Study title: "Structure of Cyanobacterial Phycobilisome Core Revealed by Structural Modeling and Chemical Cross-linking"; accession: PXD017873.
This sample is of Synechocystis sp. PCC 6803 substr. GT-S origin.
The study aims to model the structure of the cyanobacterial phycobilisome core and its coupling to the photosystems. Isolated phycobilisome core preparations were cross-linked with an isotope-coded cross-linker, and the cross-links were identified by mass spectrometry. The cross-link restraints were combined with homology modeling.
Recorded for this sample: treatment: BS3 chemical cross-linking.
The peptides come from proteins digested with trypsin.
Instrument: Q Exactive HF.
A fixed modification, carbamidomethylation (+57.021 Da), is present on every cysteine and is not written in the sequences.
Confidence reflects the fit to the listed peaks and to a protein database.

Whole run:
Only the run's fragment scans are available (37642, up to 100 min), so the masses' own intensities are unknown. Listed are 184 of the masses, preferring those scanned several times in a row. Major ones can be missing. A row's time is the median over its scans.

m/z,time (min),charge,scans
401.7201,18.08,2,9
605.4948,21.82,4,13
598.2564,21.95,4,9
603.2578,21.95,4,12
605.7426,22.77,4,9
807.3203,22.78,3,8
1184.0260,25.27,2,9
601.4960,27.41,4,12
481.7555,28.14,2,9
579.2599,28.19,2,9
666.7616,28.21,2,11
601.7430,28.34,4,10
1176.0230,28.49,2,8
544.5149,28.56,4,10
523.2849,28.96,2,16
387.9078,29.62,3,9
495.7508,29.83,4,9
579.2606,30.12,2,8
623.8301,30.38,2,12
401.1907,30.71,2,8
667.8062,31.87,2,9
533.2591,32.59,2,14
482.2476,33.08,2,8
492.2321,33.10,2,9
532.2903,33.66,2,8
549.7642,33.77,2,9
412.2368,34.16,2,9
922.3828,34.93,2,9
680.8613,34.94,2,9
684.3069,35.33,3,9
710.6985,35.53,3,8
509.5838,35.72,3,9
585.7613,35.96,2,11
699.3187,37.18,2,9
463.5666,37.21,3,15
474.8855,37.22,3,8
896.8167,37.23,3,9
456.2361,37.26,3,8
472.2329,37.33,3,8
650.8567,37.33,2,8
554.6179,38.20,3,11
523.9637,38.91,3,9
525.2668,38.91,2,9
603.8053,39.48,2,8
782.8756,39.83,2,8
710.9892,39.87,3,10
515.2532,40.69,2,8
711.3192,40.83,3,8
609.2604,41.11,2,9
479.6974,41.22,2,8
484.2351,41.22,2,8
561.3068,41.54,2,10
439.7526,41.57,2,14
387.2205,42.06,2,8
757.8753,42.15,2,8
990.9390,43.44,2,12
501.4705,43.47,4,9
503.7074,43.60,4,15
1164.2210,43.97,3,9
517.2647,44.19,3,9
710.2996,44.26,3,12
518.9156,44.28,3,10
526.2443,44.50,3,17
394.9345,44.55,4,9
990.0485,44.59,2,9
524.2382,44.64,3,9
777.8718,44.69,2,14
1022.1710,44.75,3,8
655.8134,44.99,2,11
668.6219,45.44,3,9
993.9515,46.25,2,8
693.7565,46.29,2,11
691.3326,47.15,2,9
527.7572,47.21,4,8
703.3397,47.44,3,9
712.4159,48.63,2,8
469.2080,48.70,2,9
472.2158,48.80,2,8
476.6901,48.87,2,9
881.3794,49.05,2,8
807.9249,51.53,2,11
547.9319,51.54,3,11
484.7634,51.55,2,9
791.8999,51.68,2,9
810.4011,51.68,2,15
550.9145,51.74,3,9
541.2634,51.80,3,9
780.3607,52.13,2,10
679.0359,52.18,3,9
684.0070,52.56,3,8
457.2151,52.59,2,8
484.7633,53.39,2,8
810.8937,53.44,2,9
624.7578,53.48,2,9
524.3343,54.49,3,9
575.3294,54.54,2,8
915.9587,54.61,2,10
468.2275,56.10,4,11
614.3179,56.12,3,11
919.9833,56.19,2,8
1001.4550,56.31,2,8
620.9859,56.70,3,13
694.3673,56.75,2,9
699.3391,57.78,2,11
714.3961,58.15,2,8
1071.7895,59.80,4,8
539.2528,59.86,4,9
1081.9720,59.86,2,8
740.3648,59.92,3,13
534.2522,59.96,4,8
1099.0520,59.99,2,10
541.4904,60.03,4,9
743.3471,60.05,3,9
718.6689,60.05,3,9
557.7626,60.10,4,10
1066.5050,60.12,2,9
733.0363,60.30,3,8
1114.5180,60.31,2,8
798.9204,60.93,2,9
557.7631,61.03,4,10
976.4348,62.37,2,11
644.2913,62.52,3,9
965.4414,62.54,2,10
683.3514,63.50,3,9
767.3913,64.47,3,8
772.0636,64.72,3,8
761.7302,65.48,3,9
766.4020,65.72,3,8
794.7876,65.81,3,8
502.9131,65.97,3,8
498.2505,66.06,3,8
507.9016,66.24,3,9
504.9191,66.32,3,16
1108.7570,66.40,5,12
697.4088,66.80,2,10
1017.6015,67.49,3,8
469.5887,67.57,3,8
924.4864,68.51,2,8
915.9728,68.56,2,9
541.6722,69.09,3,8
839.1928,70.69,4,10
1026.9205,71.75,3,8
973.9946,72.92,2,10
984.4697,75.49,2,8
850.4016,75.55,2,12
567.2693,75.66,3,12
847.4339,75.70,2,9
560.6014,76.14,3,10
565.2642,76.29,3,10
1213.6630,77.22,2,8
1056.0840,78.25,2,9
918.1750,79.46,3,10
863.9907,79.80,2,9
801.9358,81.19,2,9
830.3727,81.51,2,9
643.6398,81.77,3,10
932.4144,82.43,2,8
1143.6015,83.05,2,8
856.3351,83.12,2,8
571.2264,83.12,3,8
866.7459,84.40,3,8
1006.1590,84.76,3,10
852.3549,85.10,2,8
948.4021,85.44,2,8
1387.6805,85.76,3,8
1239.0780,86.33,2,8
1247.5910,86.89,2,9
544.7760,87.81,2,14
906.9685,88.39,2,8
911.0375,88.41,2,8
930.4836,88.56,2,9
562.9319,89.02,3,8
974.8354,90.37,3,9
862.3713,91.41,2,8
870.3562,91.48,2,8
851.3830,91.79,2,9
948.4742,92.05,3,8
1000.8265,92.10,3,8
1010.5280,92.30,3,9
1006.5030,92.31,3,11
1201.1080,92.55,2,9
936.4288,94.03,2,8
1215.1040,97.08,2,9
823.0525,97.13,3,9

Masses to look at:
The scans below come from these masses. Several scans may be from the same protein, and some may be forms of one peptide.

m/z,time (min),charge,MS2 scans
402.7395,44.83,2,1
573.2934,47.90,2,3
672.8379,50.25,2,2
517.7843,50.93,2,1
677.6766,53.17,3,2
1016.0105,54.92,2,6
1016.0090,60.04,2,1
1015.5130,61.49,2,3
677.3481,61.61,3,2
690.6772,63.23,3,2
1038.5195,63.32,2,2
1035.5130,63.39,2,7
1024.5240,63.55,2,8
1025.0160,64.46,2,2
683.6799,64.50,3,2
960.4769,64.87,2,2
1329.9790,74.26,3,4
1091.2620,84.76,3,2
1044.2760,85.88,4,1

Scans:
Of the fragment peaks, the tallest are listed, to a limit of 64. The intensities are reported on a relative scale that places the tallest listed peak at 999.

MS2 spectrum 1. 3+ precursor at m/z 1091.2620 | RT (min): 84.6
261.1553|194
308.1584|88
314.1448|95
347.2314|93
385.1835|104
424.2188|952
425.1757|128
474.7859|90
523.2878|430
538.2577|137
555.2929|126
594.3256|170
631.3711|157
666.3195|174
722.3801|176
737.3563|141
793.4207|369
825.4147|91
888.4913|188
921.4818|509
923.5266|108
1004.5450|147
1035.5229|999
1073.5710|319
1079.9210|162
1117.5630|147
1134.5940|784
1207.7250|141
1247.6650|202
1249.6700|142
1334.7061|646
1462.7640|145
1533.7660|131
Likeliest peptide: LRQANAGLQAAKALTDNAQSLVNGAAQAVYNK as its M+2 isotope [favoured]
Explained peaks:
y2: 261.1553
y3: 424.2188
y4: 523.2878
y5: 594.3256
y6: 722.3801
y7: 793.4207
y9: 921.4818
y10: 1035.5229
y11: 1134.5940
y12: 1247.6650
y13: 1334.7061
y14: 1462.7640
y11-NH3: 1117.5630
int(QAN): 314.1448
int(QANA): 385.1835

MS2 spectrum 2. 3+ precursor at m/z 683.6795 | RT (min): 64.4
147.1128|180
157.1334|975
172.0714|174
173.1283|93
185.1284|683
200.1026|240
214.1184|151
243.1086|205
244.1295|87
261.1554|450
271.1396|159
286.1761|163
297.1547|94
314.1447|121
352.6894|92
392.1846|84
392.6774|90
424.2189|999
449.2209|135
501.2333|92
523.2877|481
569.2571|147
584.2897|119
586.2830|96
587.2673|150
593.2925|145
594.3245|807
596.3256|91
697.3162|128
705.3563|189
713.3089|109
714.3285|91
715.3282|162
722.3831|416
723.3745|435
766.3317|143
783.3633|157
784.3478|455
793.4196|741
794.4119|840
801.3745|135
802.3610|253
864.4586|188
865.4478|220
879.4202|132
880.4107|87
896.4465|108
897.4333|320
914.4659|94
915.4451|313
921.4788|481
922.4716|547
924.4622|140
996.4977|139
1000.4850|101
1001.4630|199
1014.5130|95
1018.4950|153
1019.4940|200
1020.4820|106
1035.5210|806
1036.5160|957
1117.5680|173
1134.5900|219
Likeliest peptide: ALTDN(deam)AQSLVNGAAQAVYNK [favoured]; or ALTDNAQ(deam)SLVNGAAQAVYNK [outside chance]
The doubt is over which residue is modified.
Explained peaks for the leading candidate:
y1: 147.1128
y2: 261.1554
y3: 424.2189
y4: 523.2877
y5: 594.3245
y6: 722.3831
y7: 793.4196
y8: 864.4586
y9: 921.4788
y10: 1035.5210
y11: 1134.5900
b2: 185.1284
b3: 286.1761
b6: 587.2673
b7: 715.3282
b8: 802.3610
b9: 915.4451
b10: 1014.5130
y2-NH3: 244.1295
y6-NH3: 705.3563
y10-NH3: 1018.4950
y11-NH3: 1117.5680
y14-NH3^2: 723.3745
b6-H2O: 569.2571
b7-H2O: 697.3162
b8-H2O: 784.3478
b9-H2O: 897.4333
b10-H2O: 996.4977
a2: 157.1334
int(NG): 172.0714
int(AQ): 200.1026
int(VN): 214.1184
int(NGA): 243.1086
int(VNG): 271.1396
int(NGAA): 314.1447
y10 iso1: 1036.5160

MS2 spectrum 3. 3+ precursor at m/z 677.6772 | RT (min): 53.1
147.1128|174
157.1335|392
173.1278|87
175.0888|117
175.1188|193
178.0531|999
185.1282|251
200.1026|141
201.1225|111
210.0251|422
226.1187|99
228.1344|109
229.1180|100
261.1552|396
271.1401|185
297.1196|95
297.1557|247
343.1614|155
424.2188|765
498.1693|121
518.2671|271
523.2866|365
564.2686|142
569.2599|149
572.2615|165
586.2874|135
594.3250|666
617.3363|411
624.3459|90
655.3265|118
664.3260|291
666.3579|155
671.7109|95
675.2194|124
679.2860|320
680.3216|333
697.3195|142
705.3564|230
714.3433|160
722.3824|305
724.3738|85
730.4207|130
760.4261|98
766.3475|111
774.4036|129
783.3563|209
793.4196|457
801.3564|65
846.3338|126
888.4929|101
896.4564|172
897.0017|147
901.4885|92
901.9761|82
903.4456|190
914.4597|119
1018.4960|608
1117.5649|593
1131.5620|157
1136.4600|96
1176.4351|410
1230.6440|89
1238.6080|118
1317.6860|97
Likeliest peptide: ALTDNAQSLVN(-nh3)GAAQAVYNK [favoured]
Explained peaks:
y1: 147.1128
y2: 261.1552
y3: 424.2188
y4: 523.2866
y5: 594.3250
y6: 722.3824
y7: 793.4196
y10: 1018.4960
y11: 1117.5649
y12: 1230.6440
y13: 1317.6860
b2: 185.1282
b6: 586.2874
b7: 714.3433
b9: 914.4597
b13: 1238.6080
y6-NH3: 705.3564
b6-NH3: 569.2599
b7-NH3: 697.3195
b8-H2O: 783.3563
b9-H2O: 896.4564
a2: 157.1335
int(SL-CO): 173.1278
int(AQ): 200.1026
int(SL): 201.1225
int(AAQ): 271.1401
int(N(-nh3)GAA): 297.1196

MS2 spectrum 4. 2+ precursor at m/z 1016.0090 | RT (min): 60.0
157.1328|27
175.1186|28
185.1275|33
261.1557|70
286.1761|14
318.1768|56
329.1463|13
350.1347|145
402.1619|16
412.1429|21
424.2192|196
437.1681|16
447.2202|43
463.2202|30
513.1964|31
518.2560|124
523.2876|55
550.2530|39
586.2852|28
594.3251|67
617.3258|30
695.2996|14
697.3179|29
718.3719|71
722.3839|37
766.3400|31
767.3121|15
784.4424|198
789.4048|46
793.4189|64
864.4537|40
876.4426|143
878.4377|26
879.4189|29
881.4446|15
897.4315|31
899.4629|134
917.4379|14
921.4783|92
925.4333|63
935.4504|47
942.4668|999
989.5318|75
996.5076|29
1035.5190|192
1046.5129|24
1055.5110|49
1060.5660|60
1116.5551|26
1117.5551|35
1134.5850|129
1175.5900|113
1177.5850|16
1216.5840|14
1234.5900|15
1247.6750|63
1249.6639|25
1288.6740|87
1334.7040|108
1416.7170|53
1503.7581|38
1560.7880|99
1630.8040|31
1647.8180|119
Likeliest peptide: ALTDNAQ(-nh3)SLVNGAAQAVYNK [favoured]; or ALTDN(-nh3)AQSLVNGAAQAVYNK [outside chance]
The doubt is over which residue is modified.
Explained peaks for the leading candidate:
y2: 261.1557
y3: 424.2192
y4: 523.2876
y5: 594.3251
y6: 722.3839
y7: 793.4189
y8: 864.4537
y9: 921.4783
y10: 1035.5190
y11: 1134.5850
y12: 1247.6750
y13: 1334.7040
y16: 1630.8040
b2: 185.1275
b3: 286.1761
b6: 586.2852
b7: 697.3179
b9: 897.4315
b10: 996.5076
y11-NH3: 1117.5551
b8-H2O: 766.3400
b8-NH3: 767.3121
b9-H2O: 879.4189
a2: 157.1328
int(TDNA): 402.1619
int(DNAQ(-nh3)): 412.1429

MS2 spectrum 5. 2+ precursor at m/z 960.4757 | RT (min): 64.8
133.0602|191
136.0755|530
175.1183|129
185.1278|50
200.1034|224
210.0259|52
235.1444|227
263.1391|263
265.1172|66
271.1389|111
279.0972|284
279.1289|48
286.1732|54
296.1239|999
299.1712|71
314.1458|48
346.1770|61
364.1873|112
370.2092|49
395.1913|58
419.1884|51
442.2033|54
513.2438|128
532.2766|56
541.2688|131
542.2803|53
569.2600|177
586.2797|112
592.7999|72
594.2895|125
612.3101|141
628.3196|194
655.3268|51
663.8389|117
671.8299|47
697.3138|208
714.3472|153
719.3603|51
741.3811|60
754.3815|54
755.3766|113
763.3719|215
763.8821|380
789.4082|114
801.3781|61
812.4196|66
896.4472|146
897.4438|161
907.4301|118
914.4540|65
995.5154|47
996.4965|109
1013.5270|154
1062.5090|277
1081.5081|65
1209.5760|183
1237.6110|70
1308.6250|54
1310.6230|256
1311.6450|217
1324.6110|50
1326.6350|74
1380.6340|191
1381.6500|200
Likeliest peptide: ALTDNAQSLVNGAAQAVYN [secure]
Explained peaks:
y1: 133.0602
y2: 296.1239
y3: 395.1913
y5: 594.2895
y9: 907.4301
b2: 185.1278
b3: 286.1732
b6: 586.2797
b7: 714.3472
b8: 801.3781
b9: 914.4540
b10: 1013.5270
y2-NH3: 279.0972
b6-NH3: 569.2600
b7-NH3: 697.3138
b9-H2O: 896.4472
b9-NH3: 897.4438
b10-H2O: 995.5154
b10-NH3: 996.4965
b13-H2O: 1237.6110
int(AQ): 200.1034
int(VY-CO): 235.1444
int(VY): 263.1391
int(VNG): 271.1389
int(QAV): 299.1712
int(NAQ): 314.1458
int(AQAV): 370.2092
imm(Y): 136.0755

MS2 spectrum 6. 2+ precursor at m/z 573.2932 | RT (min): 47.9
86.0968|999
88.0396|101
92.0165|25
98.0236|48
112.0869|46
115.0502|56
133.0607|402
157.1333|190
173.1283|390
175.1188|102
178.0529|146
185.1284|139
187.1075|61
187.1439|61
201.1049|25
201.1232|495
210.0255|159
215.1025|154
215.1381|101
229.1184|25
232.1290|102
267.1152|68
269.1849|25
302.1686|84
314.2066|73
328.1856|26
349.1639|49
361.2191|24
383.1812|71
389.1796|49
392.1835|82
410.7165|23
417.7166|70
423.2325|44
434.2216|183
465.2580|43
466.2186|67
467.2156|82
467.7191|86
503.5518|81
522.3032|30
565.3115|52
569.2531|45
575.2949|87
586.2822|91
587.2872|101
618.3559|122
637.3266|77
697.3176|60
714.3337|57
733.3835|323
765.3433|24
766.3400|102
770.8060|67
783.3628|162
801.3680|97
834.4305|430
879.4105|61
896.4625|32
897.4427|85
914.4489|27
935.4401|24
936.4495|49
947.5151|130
Compared with scan 5, this peptide measures about 774.37 Da lighter. Shared peaks include that scan's b2, b6, b7, b8, b9 and y1.
Likeliest peptide: ALTDNAQSLVN [secure]
Explained peaks:
y1: 133.0607
y2: 232.1290
b2: 185.1284
b6: 586.2822
b7: 714.3337
b8: 801.3680
b9: 914.4489
y1-H2O: 115.0502
y2-NH3: 215.1025
y3-NH3: 328.1856
b6-NH3: 569.2531
b7-NH3: 697.3176
b8-H2O: 783.3628
a2: 157.1333
imm(L/I): 86.0968
imm(D): 88.0396

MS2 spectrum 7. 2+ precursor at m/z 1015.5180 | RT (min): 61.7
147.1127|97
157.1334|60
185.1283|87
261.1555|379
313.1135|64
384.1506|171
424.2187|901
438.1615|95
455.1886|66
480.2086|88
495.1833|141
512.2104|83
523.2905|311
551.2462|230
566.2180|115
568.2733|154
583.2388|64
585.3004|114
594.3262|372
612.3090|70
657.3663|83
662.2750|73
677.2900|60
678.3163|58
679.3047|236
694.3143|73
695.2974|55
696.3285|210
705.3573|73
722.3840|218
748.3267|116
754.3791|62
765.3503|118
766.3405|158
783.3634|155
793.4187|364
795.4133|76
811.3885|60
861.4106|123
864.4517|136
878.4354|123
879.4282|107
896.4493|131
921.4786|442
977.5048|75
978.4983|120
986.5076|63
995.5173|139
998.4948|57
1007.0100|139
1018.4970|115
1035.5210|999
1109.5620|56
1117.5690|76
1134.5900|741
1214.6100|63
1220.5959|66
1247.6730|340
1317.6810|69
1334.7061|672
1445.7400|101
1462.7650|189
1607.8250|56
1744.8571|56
Likeliest peptide: ALTD(-h2o)NAQSLVNGAAQAVYNK [favoured]; or ALT(-h2o)DNAQSLVNGAAQAVYNK [outside chance]
The doubt is over which residue is modified.
Explained peaks for the leading candidate:
y1: 147.1127
y2: 261.1555
y3: 424.2187
y4: 523.2905
y5: 594.3262
y6: 722.3840
y7: 793.4187
y8: 864.4517
y9: 921.4786
y10: 1035.5210
y11: 1134.5900
y12: 1247.6730
y13: 1334.7061
y14: 1462.7650
y17: 1744.8571
b2: 185.1283
b6: 568.2733
b7: 696.3285
b8: 783.3634
b9: 896.4493
b10: 995.5173
b11: 1109.5620
y6-NH3: 705.3573
y10-NH3: 1018.4970
y11-NH3: 1117.5690
y13-NH3: 1317.6810
y14-NH3: 1445.7400
b5-NH3: 480.2086
b6-NH3: 551.2462
b7-H2O: 678.3163
b7-NH3: 679.3047
b8-H2O: 765.3503
b8-NH3: 766.3405
b9-H2O: 878.4354
b9-NH3: 879.4282
b10-H2O: 977.5048
b13-NH3: 1220.5959
a2: 157.1334
parent-NH3^2: 1007.0100
int(TD(-h2o)N): 313.1135
int(TD(-h2o)NA): 384.1506

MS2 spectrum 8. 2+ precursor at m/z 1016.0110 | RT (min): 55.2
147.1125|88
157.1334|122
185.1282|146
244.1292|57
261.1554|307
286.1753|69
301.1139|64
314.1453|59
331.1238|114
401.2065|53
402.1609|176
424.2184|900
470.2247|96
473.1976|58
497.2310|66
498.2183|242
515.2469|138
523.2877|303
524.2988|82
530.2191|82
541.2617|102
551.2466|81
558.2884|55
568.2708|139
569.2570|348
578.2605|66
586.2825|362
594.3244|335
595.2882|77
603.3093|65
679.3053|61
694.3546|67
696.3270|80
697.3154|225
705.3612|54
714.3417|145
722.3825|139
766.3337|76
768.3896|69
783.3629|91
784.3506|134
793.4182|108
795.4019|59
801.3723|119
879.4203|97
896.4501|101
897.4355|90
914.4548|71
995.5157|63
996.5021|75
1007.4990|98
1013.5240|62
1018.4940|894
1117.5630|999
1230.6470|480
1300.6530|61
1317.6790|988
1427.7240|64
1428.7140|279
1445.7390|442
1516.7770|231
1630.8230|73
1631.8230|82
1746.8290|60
Relative to scan 5, the neutral mass is about 111.07 Da heavier. Recurring here: that scan's b2, b3, b6, b7, b8, b9 and b10. Shifted by that mass: scan 5's y9 to 1018.4940 (y10 here).
Likeliest peptide: ALTDNAQSLVN(-nh3)GAAQAVYNK [favoured]
Explained peaks:
y1: 147.1125
y2: 261.1554
y3: 424.2184
y4: 523.2877
y5: 594.3244
y6: 722.3825
y7: 793.4182
y10: 1018.4940
y11: 1117.5630
y12: 1230.6470
y13: 1317.6790
y14: 1445.7390
y15: 1516.7770
y16: 1630.8230
b2: 185.1282
b3: 286.1753
b4: 401.2065
b5: 515.2469
b6: 586.2825
b7: 714.3417
b8: 801.3723
b9: 914.4548
b10: 1013.5240
y2-NH3: 244.1292
y6-NH3: 705.3612
y13-NH3: 1300.6530
y14-H2O: 1427.7240
y14-NH3: 1428.7140
b5-H2O: 497.2310
b5-NH3: 498.2183
b6-H2O: 568.2708
b6-NH3: 569.2570
b7-H2O: 696.3270
b7-NH3: 697.3154
b8-H2O: 783.3629
b8-NH3: 784.3506
b9-H2O: 896.4501
b9-NH3: 897.4355
b10-H2O: 995.5157
b10-NH3: 996.5021
a2: 157.1334
a6: 558.2884
parent-NH3^2: 1007.4990
int(DNA): 301.1139
int(NAQ): 314.1453
int(TDN): 331.1238
int(TDNA): 402.1609
y16 iso1: 1631.8230

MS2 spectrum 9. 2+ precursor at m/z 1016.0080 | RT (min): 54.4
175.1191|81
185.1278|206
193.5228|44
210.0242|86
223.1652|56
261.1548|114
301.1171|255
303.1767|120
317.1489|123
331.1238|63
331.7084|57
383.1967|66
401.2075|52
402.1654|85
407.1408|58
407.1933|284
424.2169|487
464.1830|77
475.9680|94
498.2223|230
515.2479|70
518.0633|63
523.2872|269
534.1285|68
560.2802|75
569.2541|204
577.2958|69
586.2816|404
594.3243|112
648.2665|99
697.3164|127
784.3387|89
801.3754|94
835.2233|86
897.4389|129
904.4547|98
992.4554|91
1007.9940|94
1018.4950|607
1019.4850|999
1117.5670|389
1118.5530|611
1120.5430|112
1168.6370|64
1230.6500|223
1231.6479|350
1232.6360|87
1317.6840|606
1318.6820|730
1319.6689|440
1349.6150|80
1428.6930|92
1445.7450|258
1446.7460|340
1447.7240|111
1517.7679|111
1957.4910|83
Relative to scan 5, the neutral mass is about 111.06 Da heavier. The peaks in common include scan 5's b2, b6 and b8. Shifted by that mass: scan 5's y9 to 1018.4950 (y10 here).
Likeliest peptide: ALTDNAQSLVNGAAQ(-nh3)AVYNK [uncertain]; or ALTDNAQSLVN(-nh3)GAAQAVYNK [outside chance]
The doubt is over which residue is modified.
Explained peaks for the leading candidate:
y2: 261.1548
y3: 424.2169
y4: 523.2872
y5: 594.3243
y9: 904.4547
y10: 1018.4950
y11: 1117.5670
y12: 1230.6500
y13: 1317.6840
y14: 1445.7450
b2: 185.1278
b4: 401.2075
b5: 515.2479
b6: 586.2816
b8: 801.3754
y3-NH3: 407.1933
y5-NH3: 577.2958
y14-NH3: 1428.6930
b4-H2O: 383.1967
b5-NH3: 498.2223
b6-NH3: 569.2541
b7-NH3: 697.3164
b8-NH3: 784.3387
b9-NH3: 897.4389
int(DNA): 301.1171
int(TDN): 331.1238
int(TDNA): 402.1654
y13 iso1: 1318.6820
y14 iso1: 1446.7460

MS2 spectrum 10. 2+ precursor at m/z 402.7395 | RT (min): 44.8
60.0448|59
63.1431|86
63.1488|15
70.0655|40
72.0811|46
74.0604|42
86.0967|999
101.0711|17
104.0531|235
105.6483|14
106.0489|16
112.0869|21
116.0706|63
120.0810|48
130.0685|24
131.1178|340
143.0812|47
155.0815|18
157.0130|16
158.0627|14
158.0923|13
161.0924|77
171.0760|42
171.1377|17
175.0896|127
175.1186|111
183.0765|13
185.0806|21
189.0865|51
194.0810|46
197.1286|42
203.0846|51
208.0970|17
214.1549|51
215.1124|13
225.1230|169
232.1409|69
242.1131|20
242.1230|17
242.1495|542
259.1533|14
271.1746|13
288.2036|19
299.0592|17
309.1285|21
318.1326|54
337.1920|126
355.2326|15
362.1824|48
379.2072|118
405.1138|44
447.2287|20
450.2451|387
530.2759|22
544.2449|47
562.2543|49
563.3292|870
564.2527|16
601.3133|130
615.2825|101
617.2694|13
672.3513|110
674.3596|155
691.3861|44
Likeliest peptide: LQIAFGR [secure]
Explained peaks:
y1: 175.1186
y2: 232.1409
y3: 379.2072
y4: 450.2451
y5: 563.3292
y6: 691.3861
b2: 242.1495
b3: 355.2326
y1-NH3: 158.0923
y2-NH3: 215.1124
y3-NH3: 362.1824
y6-NH3: 674.3596
b2-NH3: 225.1230
a2: 214.1549
imm(L/I): 86.0967
imm(Q): 101.0711
imm(R-NH3): 112.0869
imm(F): 120.0810

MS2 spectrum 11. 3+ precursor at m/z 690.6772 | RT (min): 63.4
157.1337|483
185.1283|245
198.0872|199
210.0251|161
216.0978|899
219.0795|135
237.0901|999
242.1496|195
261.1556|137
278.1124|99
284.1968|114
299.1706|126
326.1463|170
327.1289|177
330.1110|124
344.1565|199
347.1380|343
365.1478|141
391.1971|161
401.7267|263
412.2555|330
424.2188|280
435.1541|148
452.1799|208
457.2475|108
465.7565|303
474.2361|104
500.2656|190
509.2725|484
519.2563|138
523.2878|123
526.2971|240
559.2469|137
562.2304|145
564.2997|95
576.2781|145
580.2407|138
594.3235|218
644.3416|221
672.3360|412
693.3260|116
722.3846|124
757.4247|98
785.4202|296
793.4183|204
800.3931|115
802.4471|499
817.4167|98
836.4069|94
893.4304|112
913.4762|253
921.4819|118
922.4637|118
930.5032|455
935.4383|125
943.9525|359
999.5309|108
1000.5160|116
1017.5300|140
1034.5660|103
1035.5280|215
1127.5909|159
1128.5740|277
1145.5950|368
Likeliest peptide: ALTDNAQSLVNGAAQAVYNK plus a sodium ion in place of a proton (+21.982 Da), site not determined [uncertain]
Explained peaks:
y2: 261.1556
y3: 424.2188
y4: 523.2878
y5: 594.3235
y6: 722.3846
y7: 793.4183
y9: 921.4819
b2: 185.1283
a2: 157.1337

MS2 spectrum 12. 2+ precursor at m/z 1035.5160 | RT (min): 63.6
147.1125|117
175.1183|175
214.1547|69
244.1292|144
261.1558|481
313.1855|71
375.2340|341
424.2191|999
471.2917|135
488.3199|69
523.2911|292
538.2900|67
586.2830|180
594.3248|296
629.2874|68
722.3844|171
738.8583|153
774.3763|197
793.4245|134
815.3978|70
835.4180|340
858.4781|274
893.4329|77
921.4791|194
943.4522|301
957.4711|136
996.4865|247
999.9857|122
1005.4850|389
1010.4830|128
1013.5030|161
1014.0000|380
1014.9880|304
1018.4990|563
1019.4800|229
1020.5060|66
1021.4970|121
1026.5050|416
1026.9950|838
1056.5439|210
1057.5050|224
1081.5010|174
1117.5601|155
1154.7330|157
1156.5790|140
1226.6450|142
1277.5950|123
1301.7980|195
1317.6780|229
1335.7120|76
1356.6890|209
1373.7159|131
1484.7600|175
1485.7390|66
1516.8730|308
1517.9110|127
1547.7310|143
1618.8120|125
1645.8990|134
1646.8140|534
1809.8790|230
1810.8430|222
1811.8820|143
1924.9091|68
Likeliest peptide: unknown

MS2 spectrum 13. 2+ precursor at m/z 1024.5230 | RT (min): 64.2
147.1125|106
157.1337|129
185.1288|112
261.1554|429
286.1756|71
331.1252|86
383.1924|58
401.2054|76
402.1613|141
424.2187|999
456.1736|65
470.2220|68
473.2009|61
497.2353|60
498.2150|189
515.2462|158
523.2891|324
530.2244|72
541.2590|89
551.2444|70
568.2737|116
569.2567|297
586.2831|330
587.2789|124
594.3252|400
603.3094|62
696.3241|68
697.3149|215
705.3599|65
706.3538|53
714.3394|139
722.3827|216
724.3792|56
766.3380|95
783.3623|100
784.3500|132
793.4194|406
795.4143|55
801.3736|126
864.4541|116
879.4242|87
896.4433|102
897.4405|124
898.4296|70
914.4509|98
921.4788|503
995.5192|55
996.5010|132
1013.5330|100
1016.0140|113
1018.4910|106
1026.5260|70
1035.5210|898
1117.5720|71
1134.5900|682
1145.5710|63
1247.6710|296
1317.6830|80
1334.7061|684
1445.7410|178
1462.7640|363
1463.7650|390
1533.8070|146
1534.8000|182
Relative to scan 5, the neutral mass is about 128.09 Da heavier. Recurring here: that scan's b2, b3, b6, b7, b8, b9 and b10. Shifted by that mass: scan 5's y1 to 261.1554 (y2 here), y2 to 424.2187 (y3 here), y3 to 523.2891 (y4 here), y5 to 722.3827 (y6 here), y9 to 1035.5210 (y10 here).
Likeliest peptide: ALTDNAQSLVNGAAQAVYNK [secure]
Explained peaks:
y1: 147.1125
y2: 261.1554
y3: 424.2187
y4: 523.2891
y5: 594.3252
y6: 722.3827
y7: 793.4194
y8: 864.4541
y9: 921.4788
y10: 1035.5210
y11: 1134.5900
y12: 1247.6710
y13: 1334.7061
y14: 1462.7640
y15: 1533.8070
b2: 185.1288
b3: 286.1756
b4: 401.2054
b5: 515.2462
b6: 586.2831
b7: 714.3394
b8: 801.3736
b9: 914.4509
b10: 1013.5330
y6-NH3: 705.3599
y10-NH3: 1018.4910
y11-NH3: 1117.5720
y13-NH3: 1317.6830
y14-NH3: 1445.7410
b4-H2O: 383.1924
b5-H2O: 497.2353
b5-NH3: 498.2150
b6-H2O: 568.2737
b6-NH3: 569.2567
b7-H2O: 696.3241
b7-NH3: 697.3149
b8-H2O: 783.3623
b8-NH3: 784.3500
b9-H2O: 896.4433
b10-H2O: 995.5192
b10-NH3: 996.5010
a2: 157.1337
parent-NH3^2: 1016.0140
int(TDN): 331.1252
int(TDNA): 402.1613
y14 iso1: 1463.7650
y15 iso1: 1534.8000

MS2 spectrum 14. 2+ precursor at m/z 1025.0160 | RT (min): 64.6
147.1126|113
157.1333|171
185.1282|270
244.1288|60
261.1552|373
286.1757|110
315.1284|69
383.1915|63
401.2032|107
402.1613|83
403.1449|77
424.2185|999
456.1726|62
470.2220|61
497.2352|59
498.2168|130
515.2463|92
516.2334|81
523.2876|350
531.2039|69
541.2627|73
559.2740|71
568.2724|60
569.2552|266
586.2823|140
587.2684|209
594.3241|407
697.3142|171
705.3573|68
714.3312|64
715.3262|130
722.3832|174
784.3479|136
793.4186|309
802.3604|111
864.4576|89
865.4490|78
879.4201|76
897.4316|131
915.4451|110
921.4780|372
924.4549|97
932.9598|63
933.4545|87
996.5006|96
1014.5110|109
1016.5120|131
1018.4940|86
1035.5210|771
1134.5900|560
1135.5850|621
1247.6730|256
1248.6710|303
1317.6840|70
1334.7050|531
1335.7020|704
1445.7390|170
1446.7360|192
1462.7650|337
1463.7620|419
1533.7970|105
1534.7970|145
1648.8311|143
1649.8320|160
Relative to scan 13, the neutral mass is about 0.99 Da heavier. Recurring here: that scan's y6, y7, y8, y9, y10, y11, y12 and y13. Moved by the same mass: scan 13's b7 to 715.3262, b8 to 802.3604, b9 to 915.4451, b10 to 1014.5110, y15 to 1534.7970.
Likeliest peptide: ALTDNAQ(deam)SLVNGAAQAVYNK [probable]
Explained peaks:
y1: 147.1126
y2: 261.1552
y3: 424.2185
y4: 523.2876
y5: 594.3241
y6: 722.3832
y7: 793.4186
y8: 864.4576
y9: 921.4780
y10: 1035.5210
y11: 1134.5900
y12: 1247.6730
y13: 1334.7050
y15: 1534.7970
y16: 1648.8311
y18^2: 932.9598
b2: 185.1282
b3: 286.1757
b4: 401.2032
b5: 515.2463
b6: 586.2823
b7: 715.3262
b8: 802.3604
b9: 915.4451
b10: 1014.5110
y2-NH3: 244.1288
y6-NH3: 705.3573
y10-NH3: 1018.4940
y13-NH3: 1317.6840
y14-H2O: 1445.7390
b4-H2O: 383.1915
b5-H2O: 497.2352
b5-NH3: 498.2168
b6-H2O: 568.2724
b6-NH3: 569.2552
b7-H2O: 697.3142
b8-H2O: 784.3479
b9-H2O: 897.4316
b10-H2O: 996.5006
a2: 157.1333
parent-NH3^2: 1016.5120
int(NAQ(deam)): 315.1284
int(TDNA): 402.1613
y18^2 iso1: 933.4545
y11 iso1: 1135.5850
y12 iso1: 1248.6710
y13 iso1: 1335.7020
y14-H2O iso1: 1446.7360
y16 iso1: 1649.8320

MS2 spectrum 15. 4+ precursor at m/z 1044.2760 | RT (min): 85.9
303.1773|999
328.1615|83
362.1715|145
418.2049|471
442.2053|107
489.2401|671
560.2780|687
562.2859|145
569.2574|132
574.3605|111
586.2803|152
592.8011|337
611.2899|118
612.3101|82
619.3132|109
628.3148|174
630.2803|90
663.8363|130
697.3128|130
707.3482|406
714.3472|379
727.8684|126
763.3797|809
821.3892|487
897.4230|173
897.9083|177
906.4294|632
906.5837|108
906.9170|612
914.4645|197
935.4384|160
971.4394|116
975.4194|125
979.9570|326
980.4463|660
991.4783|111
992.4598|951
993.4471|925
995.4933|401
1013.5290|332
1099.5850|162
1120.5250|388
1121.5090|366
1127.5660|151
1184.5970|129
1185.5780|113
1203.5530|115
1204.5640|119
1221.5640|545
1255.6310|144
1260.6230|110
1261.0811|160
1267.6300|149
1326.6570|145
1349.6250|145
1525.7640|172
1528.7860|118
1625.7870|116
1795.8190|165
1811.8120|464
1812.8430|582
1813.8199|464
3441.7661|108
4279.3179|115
Likeliest peptide: ALTDNAQSLVNGAAQAVYNKFPYTTQTQGNNFAADQRGK as its M+1 isotope [uncertain]
Explained peaks:
b6: 586.2803
b7: 714.3472
b9: 914.4645
b10: 1013.5290
b11: 1127.5660
b12: 1184.5970
b13: 1255.6310
b14: 1326.6570
b16: 1525.7640
b6-NH3: 569.2574
b7-NH3: 697.3128
b9-NH3: 897.4230
b24-H2O^2: 1260.6230

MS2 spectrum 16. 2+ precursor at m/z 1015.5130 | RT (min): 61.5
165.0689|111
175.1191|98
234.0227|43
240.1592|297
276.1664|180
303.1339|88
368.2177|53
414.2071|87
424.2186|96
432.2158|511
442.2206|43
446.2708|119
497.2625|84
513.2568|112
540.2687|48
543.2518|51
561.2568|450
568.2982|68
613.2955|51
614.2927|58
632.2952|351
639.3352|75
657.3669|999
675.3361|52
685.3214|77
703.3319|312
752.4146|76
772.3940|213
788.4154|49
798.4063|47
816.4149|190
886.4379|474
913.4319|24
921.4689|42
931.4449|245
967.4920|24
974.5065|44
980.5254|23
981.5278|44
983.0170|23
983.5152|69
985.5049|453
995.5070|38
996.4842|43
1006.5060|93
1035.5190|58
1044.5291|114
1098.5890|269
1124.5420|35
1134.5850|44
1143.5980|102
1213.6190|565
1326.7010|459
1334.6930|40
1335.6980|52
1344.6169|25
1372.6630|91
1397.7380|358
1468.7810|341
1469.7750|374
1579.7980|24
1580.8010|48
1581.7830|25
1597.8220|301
Likeliest peptide: no peptide assigned

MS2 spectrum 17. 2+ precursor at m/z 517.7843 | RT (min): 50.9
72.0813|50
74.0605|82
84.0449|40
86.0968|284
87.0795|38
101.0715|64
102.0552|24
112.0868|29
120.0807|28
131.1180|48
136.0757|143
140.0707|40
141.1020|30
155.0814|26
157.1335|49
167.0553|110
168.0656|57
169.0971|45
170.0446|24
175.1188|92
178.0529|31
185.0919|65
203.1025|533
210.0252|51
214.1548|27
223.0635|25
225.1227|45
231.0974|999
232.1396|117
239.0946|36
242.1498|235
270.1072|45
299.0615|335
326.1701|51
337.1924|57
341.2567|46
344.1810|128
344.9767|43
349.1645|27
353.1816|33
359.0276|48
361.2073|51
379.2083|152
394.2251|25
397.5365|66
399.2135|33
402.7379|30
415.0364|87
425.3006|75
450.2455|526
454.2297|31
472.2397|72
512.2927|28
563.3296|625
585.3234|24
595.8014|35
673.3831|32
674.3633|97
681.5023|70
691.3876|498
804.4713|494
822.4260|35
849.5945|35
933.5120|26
Against scan 10, the neutral mass is about 230.09 Da heavier. Shared peaks include scan 10's y1, y2, y3, y4, y5 and y6. Shifted by that mass: that scan's b2 to 472.2397 (b4 here), b3 to 585.3234 (b5 here).
Likeliest peptide: TELQIAFGR [secure]
Explained peaks:
y1: 175.1188
y2: 232.1396
y3: 379.2083
y4: 450.2455
y5: 563.3296
y6: 691.3876
y7: 804.4713
y7^2: 402.7379
y8: 933.5120
b2: 231.0974
b3: 344.1810
b4: 472.2397
b5: 585.3234
y6-NH3: 674.3633
y7-NH3^2: 394.2251
b3-H2O: 326.1701
b4-H2O: 454.2297
a1: 74.0605
a2: 203.1025
int(LQ-CO): 214.1548
int(LQ): 242.1498
imm(E-H2O): 84.0449
imm(L/I): 86.0968
imm(Q): 101.0715
imm(E): 102.0552
imm(R-NH3): 112.0868
imm(F): 120.0807

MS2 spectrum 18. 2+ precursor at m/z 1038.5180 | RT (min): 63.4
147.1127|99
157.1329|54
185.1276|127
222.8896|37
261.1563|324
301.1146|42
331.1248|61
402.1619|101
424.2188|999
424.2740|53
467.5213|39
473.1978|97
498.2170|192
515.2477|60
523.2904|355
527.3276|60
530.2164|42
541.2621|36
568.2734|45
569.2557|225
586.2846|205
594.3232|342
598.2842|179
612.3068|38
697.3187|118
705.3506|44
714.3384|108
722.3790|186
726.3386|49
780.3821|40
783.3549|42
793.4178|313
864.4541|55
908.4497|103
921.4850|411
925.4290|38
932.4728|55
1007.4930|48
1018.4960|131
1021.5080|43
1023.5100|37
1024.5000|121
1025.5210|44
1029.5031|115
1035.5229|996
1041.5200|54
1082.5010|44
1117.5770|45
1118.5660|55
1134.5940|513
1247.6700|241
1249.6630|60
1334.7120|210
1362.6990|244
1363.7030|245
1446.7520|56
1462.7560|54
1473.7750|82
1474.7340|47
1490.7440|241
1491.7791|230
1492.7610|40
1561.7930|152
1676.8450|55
Relative to scan 13, this peptide measures about 27.99 Da heavier. Recurring here: scan 13's y5, y6, y7, y8, y9, y10, y11 and y12. Shifted by that mass: scan 13's b10 to 1041.5200, y13 to 1362.6990, y14 to 1490.7440, y15 to 1561.7930.
Likeliest peptide: ALTDNAQS(fo)LVNGAAQAVYNK [probable]
Explained peaks:
y1: 147.1127
y2: 261.1563
y3: 424.2188
y4: 523.2904
y5: 594.3232
y6: 722.3790
y7: 793.4178
y8: 864.4541
y9: 921.4850
y10: 1035.5229
y11: 1134.5940
y12: 1247.6700
y13: 1362.6990
y14: 1490.7440
y15: 1561.7930
b2: 185.1276
b5: 515.2477
b6: 586.2846
b7: 714.3384
b10: 1041.5200
y6-NH3: 705.3506
y10-NH3: 1018.4960
y11-NH3: 1117.5770
b5-NH3: 498.2170
b6-H2O: 568.2734
b6-NH3: 569.2557
b7-NH3: 697.3187
b9-NH3: 925.4290
b10-H2O: 1023.5100
b10-NH3: 1024.5000
a2: 157.1329
parent-H2O^2: 1029.5031
int(DNA): 301.1146
int(TDN): 331.1248
int(TDNA): 402.1619
y13 iso1: 1363.7030

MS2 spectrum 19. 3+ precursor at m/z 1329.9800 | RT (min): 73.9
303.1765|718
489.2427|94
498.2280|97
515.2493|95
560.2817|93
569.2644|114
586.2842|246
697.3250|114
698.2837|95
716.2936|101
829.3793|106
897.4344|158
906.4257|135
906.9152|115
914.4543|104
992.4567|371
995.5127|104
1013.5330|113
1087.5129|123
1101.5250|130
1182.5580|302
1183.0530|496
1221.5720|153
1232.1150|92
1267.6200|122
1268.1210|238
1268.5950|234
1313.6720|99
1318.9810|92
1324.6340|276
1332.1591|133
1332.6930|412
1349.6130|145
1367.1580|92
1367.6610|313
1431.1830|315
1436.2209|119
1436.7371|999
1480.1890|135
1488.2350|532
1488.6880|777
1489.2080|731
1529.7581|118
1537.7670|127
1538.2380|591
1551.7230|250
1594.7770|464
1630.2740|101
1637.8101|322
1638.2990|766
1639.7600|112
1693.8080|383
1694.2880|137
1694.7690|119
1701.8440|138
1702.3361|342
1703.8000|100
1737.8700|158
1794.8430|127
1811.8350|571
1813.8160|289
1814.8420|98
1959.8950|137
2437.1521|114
Relative to scan 13, this peptide measures about 1939.89 Da heavier. Recurring here: that scan's b5, b6, b9 and b10.
Likeliest peptide: ALTDNAQSLVNGAAQAVYNKFPYTTQTQGNNFAADQR [probable]
Explained peaks:
y2: 303.1765
y4: 489.2427
y5: 560.2817
y9: 992.4567
y11: 1221.5720
y12: 1349.6130
y14: 1551.7230
y16: 1811.8350
y16^2: 906.4257
y20^2: 1182.5580
y22^2: 1267.6200
y24^2: 1367.1580
y26^2: 1431.1830
y28^2: 1537.7670
y30^2: 1637.8101
y31^2: 1701.8440
b5: 515.2493
b6: 586.2842
b9: 914.4543
b10: 1013.5330
b5-NH3: 498.2280
b6-NH3: 569.2644
b7-NH3: 697.3250
b9-NH3: 897.4344
b10-H2O: 995.5127
b15-H2O: 1436.7371
y20^2 iso1: 1183.0530
y22^2 iso1: 1268.1210
y30^2 iso1: 1638.2990
y31^2 iso1: 1702.3361

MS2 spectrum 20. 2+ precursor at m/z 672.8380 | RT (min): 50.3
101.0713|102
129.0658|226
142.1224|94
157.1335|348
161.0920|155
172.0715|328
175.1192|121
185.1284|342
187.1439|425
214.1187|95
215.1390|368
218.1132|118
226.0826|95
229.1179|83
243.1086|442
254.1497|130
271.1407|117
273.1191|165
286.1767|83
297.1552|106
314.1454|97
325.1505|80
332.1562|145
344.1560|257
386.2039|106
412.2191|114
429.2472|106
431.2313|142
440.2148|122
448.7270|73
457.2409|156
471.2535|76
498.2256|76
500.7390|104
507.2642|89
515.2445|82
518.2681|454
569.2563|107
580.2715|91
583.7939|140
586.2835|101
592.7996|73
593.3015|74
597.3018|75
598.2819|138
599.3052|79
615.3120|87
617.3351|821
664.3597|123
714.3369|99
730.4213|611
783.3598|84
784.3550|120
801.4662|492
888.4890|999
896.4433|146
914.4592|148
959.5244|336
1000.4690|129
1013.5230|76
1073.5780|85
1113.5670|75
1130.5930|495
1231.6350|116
Compared with scan 6, the neutral mass is about 199.09 Da heavier. The peaks in common include scan 6's b2, b6, b7 and b9. Moved by the same mass: that scan's y1 to 332.1562 (y4 here).
Likeliest peptide: ALTDNAQSLVNGAA [secure]
Explained peaks:
y2: 161.0920
y3: 218.1132
y4: 332.1562
y5: 431.2313
b2: 185.1284
b3: 286.1767
b5: 515.2445
b6: 586.2835
b7: 714.3369
b9: 914.4592
b10: 1013.5230
y4-H2O: 314.1454
b5-NH3: 498.2256
b6-NH3: 569.2563
b8-H2O: 783.3598
b8-NH3: 784.3550
b9-H2O: 896.4433
a2: 157.1335
imm(Q): 101.0713

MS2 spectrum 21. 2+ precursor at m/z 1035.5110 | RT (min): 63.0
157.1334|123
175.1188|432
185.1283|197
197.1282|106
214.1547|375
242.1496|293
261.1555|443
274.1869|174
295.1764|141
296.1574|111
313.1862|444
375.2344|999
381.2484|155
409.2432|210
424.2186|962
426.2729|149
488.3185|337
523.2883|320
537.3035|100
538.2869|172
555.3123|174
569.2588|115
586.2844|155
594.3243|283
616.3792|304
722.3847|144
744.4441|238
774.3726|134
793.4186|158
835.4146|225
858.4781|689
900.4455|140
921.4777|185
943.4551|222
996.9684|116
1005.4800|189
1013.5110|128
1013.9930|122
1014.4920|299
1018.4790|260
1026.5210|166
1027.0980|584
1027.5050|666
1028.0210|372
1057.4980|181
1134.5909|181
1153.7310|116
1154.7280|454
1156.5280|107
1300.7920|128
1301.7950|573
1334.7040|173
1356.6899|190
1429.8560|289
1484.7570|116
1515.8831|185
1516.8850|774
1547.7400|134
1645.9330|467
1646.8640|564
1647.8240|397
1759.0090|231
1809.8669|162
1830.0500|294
Likeliest peptide: no reliable match

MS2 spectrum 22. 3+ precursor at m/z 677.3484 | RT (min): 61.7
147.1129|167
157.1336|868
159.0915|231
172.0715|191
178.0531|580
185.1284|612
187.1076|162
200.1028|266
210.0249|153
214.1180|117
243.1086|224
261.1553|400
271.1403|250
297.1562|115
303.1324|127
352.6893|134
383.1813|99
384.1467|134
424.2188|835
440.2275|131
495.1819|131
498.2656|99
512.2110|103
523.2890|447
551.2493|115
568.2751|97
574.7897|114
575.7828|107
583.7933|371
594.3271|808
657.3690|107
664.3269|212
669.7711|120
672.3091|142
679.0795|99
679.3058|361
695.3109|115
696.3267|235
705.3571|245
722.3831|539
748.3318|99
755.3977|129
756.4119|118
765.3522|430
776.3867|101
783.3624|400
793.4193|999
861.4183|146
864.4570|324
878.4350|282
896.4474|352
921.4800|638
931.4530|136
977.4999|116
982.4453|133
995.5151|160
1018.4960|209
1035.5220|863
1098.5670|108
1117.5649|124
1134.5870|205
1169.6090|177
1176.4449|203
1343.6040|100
Against scan 13, this peptide measures about 18.01 Da lighter. The peaks in common include scan 13's y4, y5, y6, y7, y8, y9, y10 and y11. Shifted by that mass: that scan's b6 to 568.2751, b7 to 696.3267, b8 to 783.3624, b9 to 896.4474, b10 to 995.5151.
Likeliest peptide: ALTD(-h2o)NAQSLVNGAAQAVYNK [favoured]; or ALT(-h2o)DNAQSLVNGAAQAVYNK [outside chance]
The doubt is over which residue is modified.
Explained peaks for the leading candidate:
y1: 147.1129
y2: 261.1553
y3: 424.2188
y4: 523.2890
y5: 594.3271
y6: 722.3831
y7: 793.4193
y8: 864.4570
y9: 921.4800
y10: 1035.5220
y11: 1134.5870
b2: 185.1284
b6: 568.2751
b7: 696.3267
b8: 783.3624
b9: 896.4474
b10: 995.5151
y6-NH3: 705.3571
y7-NH3: 776.3867
y10-NH3: 1018.4960
y11-NH3: 1117.5649
b6-NH3: 551.2493
b7-NH3: 679.3058
b8-H2O: 765.3522
b9-H2O: 878.4350
b10-H2O: 977.4999
a2: 157.1336
int(NG): 172.0715
int(AQ): 200.1028
int(VN): 214.1180
int(NGA): 243.1086
int(VNG): 271.1403

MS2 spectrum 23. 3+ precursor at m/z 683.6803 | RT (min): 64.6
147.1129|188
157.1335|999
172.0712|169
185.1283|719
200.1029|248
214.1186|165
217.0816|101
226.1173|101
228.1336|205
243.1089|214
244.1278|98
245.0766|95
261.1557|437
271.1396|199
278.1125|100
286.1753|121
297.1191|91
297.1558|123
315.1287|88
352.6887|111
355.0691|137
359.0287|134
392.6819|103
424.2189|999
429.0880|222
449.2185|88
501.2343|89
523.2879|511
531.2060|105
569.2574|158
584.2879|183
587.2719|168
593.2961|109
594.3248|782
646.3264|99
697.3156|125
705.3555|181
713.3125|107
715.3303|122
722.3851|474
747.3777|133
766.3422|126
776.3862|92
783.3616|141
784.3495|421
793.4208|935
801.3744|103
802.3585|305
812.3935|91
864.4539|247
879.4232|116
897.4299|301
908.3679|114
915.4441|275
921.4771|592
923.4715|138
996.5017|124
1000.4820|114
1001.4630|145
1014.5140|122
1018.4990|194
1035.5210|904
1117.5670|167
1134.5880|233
The same neutral mass as scan 14, in a different charge state and at about the same time. A modification may sit on another residue here, which would move the fragments between the two sites. Shared peaks include scan 14's y4, y5, y6, y7, y8, y9, y10 and y11.
Likeliest peptide: ALTDN(deam)AQSLVNGAAQAVYNK [probable]; or ALTDNAQ(deam)SLVNGAAQAVYNK [outside chance]
The doubt is over which residue is modified.
Explained peaks for the leading candidate:
y1: 147.1129
y2: 261.1557
y3: 424.2189
y4: 523.2879
y5: 594.3248
y6: 722.3851
y7: 793.4208
y8: 864.4539
y9: 921.4771
y10: 1035.5210
y11: 1134.5880
b2: 185.1283
b3: 286.1753
b6: 587.2719
b7: 715.3303
b8: 802.3585
b9: 915.4441
b10: 1014.5140
y2-NH3: 244.1278
y6-NH3: 705.3555
y7-NH3: 776.3862
y10-NH3: 1018.4990
y11-NH3: 1117.5670
b6-H2O: 569.2574
b7-H2O: 697.3156
b8-H2O: 784.3495
b9-H2O: 897.4299
b10-H2O: 996.5017
a2: 157.1335
int(NG): 172.0712
int(AQ): 200.1029
int(VN): 214.1186
int(TD): 217.0816
int(NGA): 243.1089
int(VNG): 271.1396
int(YN): 278.1125
int(N(deam)AQ): 315.1287

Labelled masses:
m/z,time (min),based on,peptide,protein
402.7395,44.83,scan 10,LQIAFGR,cpcA
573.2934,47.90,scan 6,ALTDNAQSLVN,cpcA
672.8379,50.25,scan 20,ALTDNAQSLVNGAA,cpcA
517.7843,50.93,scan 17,TELQIAFGR,cpcA
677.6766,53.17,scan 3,ALTDNAQSLVN(-nh3)GAAQAVYNK (uncertain),"cpcA, if the peptide is right"
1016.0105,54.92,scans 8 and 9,ALTDNAQSLVN(-nh3)GAAQAVYNK (uncertain),"cpcA, if the peptide is right"
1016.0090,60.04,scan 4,ALTDNAQ(-nh3)SLVNGAAQAVYNK (uncertain),"cpcA, if the peptide is right"
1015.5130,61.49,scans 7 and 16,ALTD(-h2o)NAQSLVNGAAQAVYNK (site uncertain),cpcA
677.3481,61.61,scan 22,ALTD(-h2o)NAQSLVNGAAQAVYNK (site uncertain),cpcA
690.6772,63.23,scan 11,"ALTDNAQSLVNGAAQAVYNK and a sodium ion in place of a proton (+21.982 Da), position not fixed by the fragments (only a guess)","cpcA, if the peptide is right"
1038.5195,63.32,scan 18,ALTDNAQS(fo)LVNGAAQAVYNK,cpcA
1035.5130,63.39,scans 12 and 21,unknown,-
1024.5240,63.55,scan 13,ALTDNAQSLVNGAAQAVYNK,cpcA
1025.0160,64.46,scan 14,ALTDNAQ(deam)SLVNGAAQAVYNK,cpcA
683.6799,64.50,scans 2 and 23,ALTDN(deam)AQSLVNGAAQAVYNK (site uncertain),cpcA
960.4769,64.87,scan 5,ALTDNAQSLVNGAAQAVYN,cpcA
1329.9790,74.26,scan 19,ALTDNAQSLVNGAAQAVYNKFPYTTQTQGNNFAADQR,cpcA
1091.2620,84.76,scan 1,LRQANAGLQAAKALTDNAQSLVNGAAQAVYNK as its M+2 isotope (uncertain),"cpcA, if the peptide is right"
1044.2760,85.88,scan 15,ALTDNAQSLVNGAAQAVYNKFPYTTQTQGNNFAADQRGK as its M+1 isotope (only a guess),"cpcA, if the peptide is right"

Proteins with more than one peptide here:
- Scans 2, 5, 6, 7, 10, 13, 14, 17, 18, 19, 20, 22 and 23: 7 peptides of C-phycocyanin alpha subunit (cpcA, Q54715). These scans cover residues 22-30 and 43-79 of its 162 residues. Scans 1, 3, 4, 8, 9, 11 and 15 may belong here too.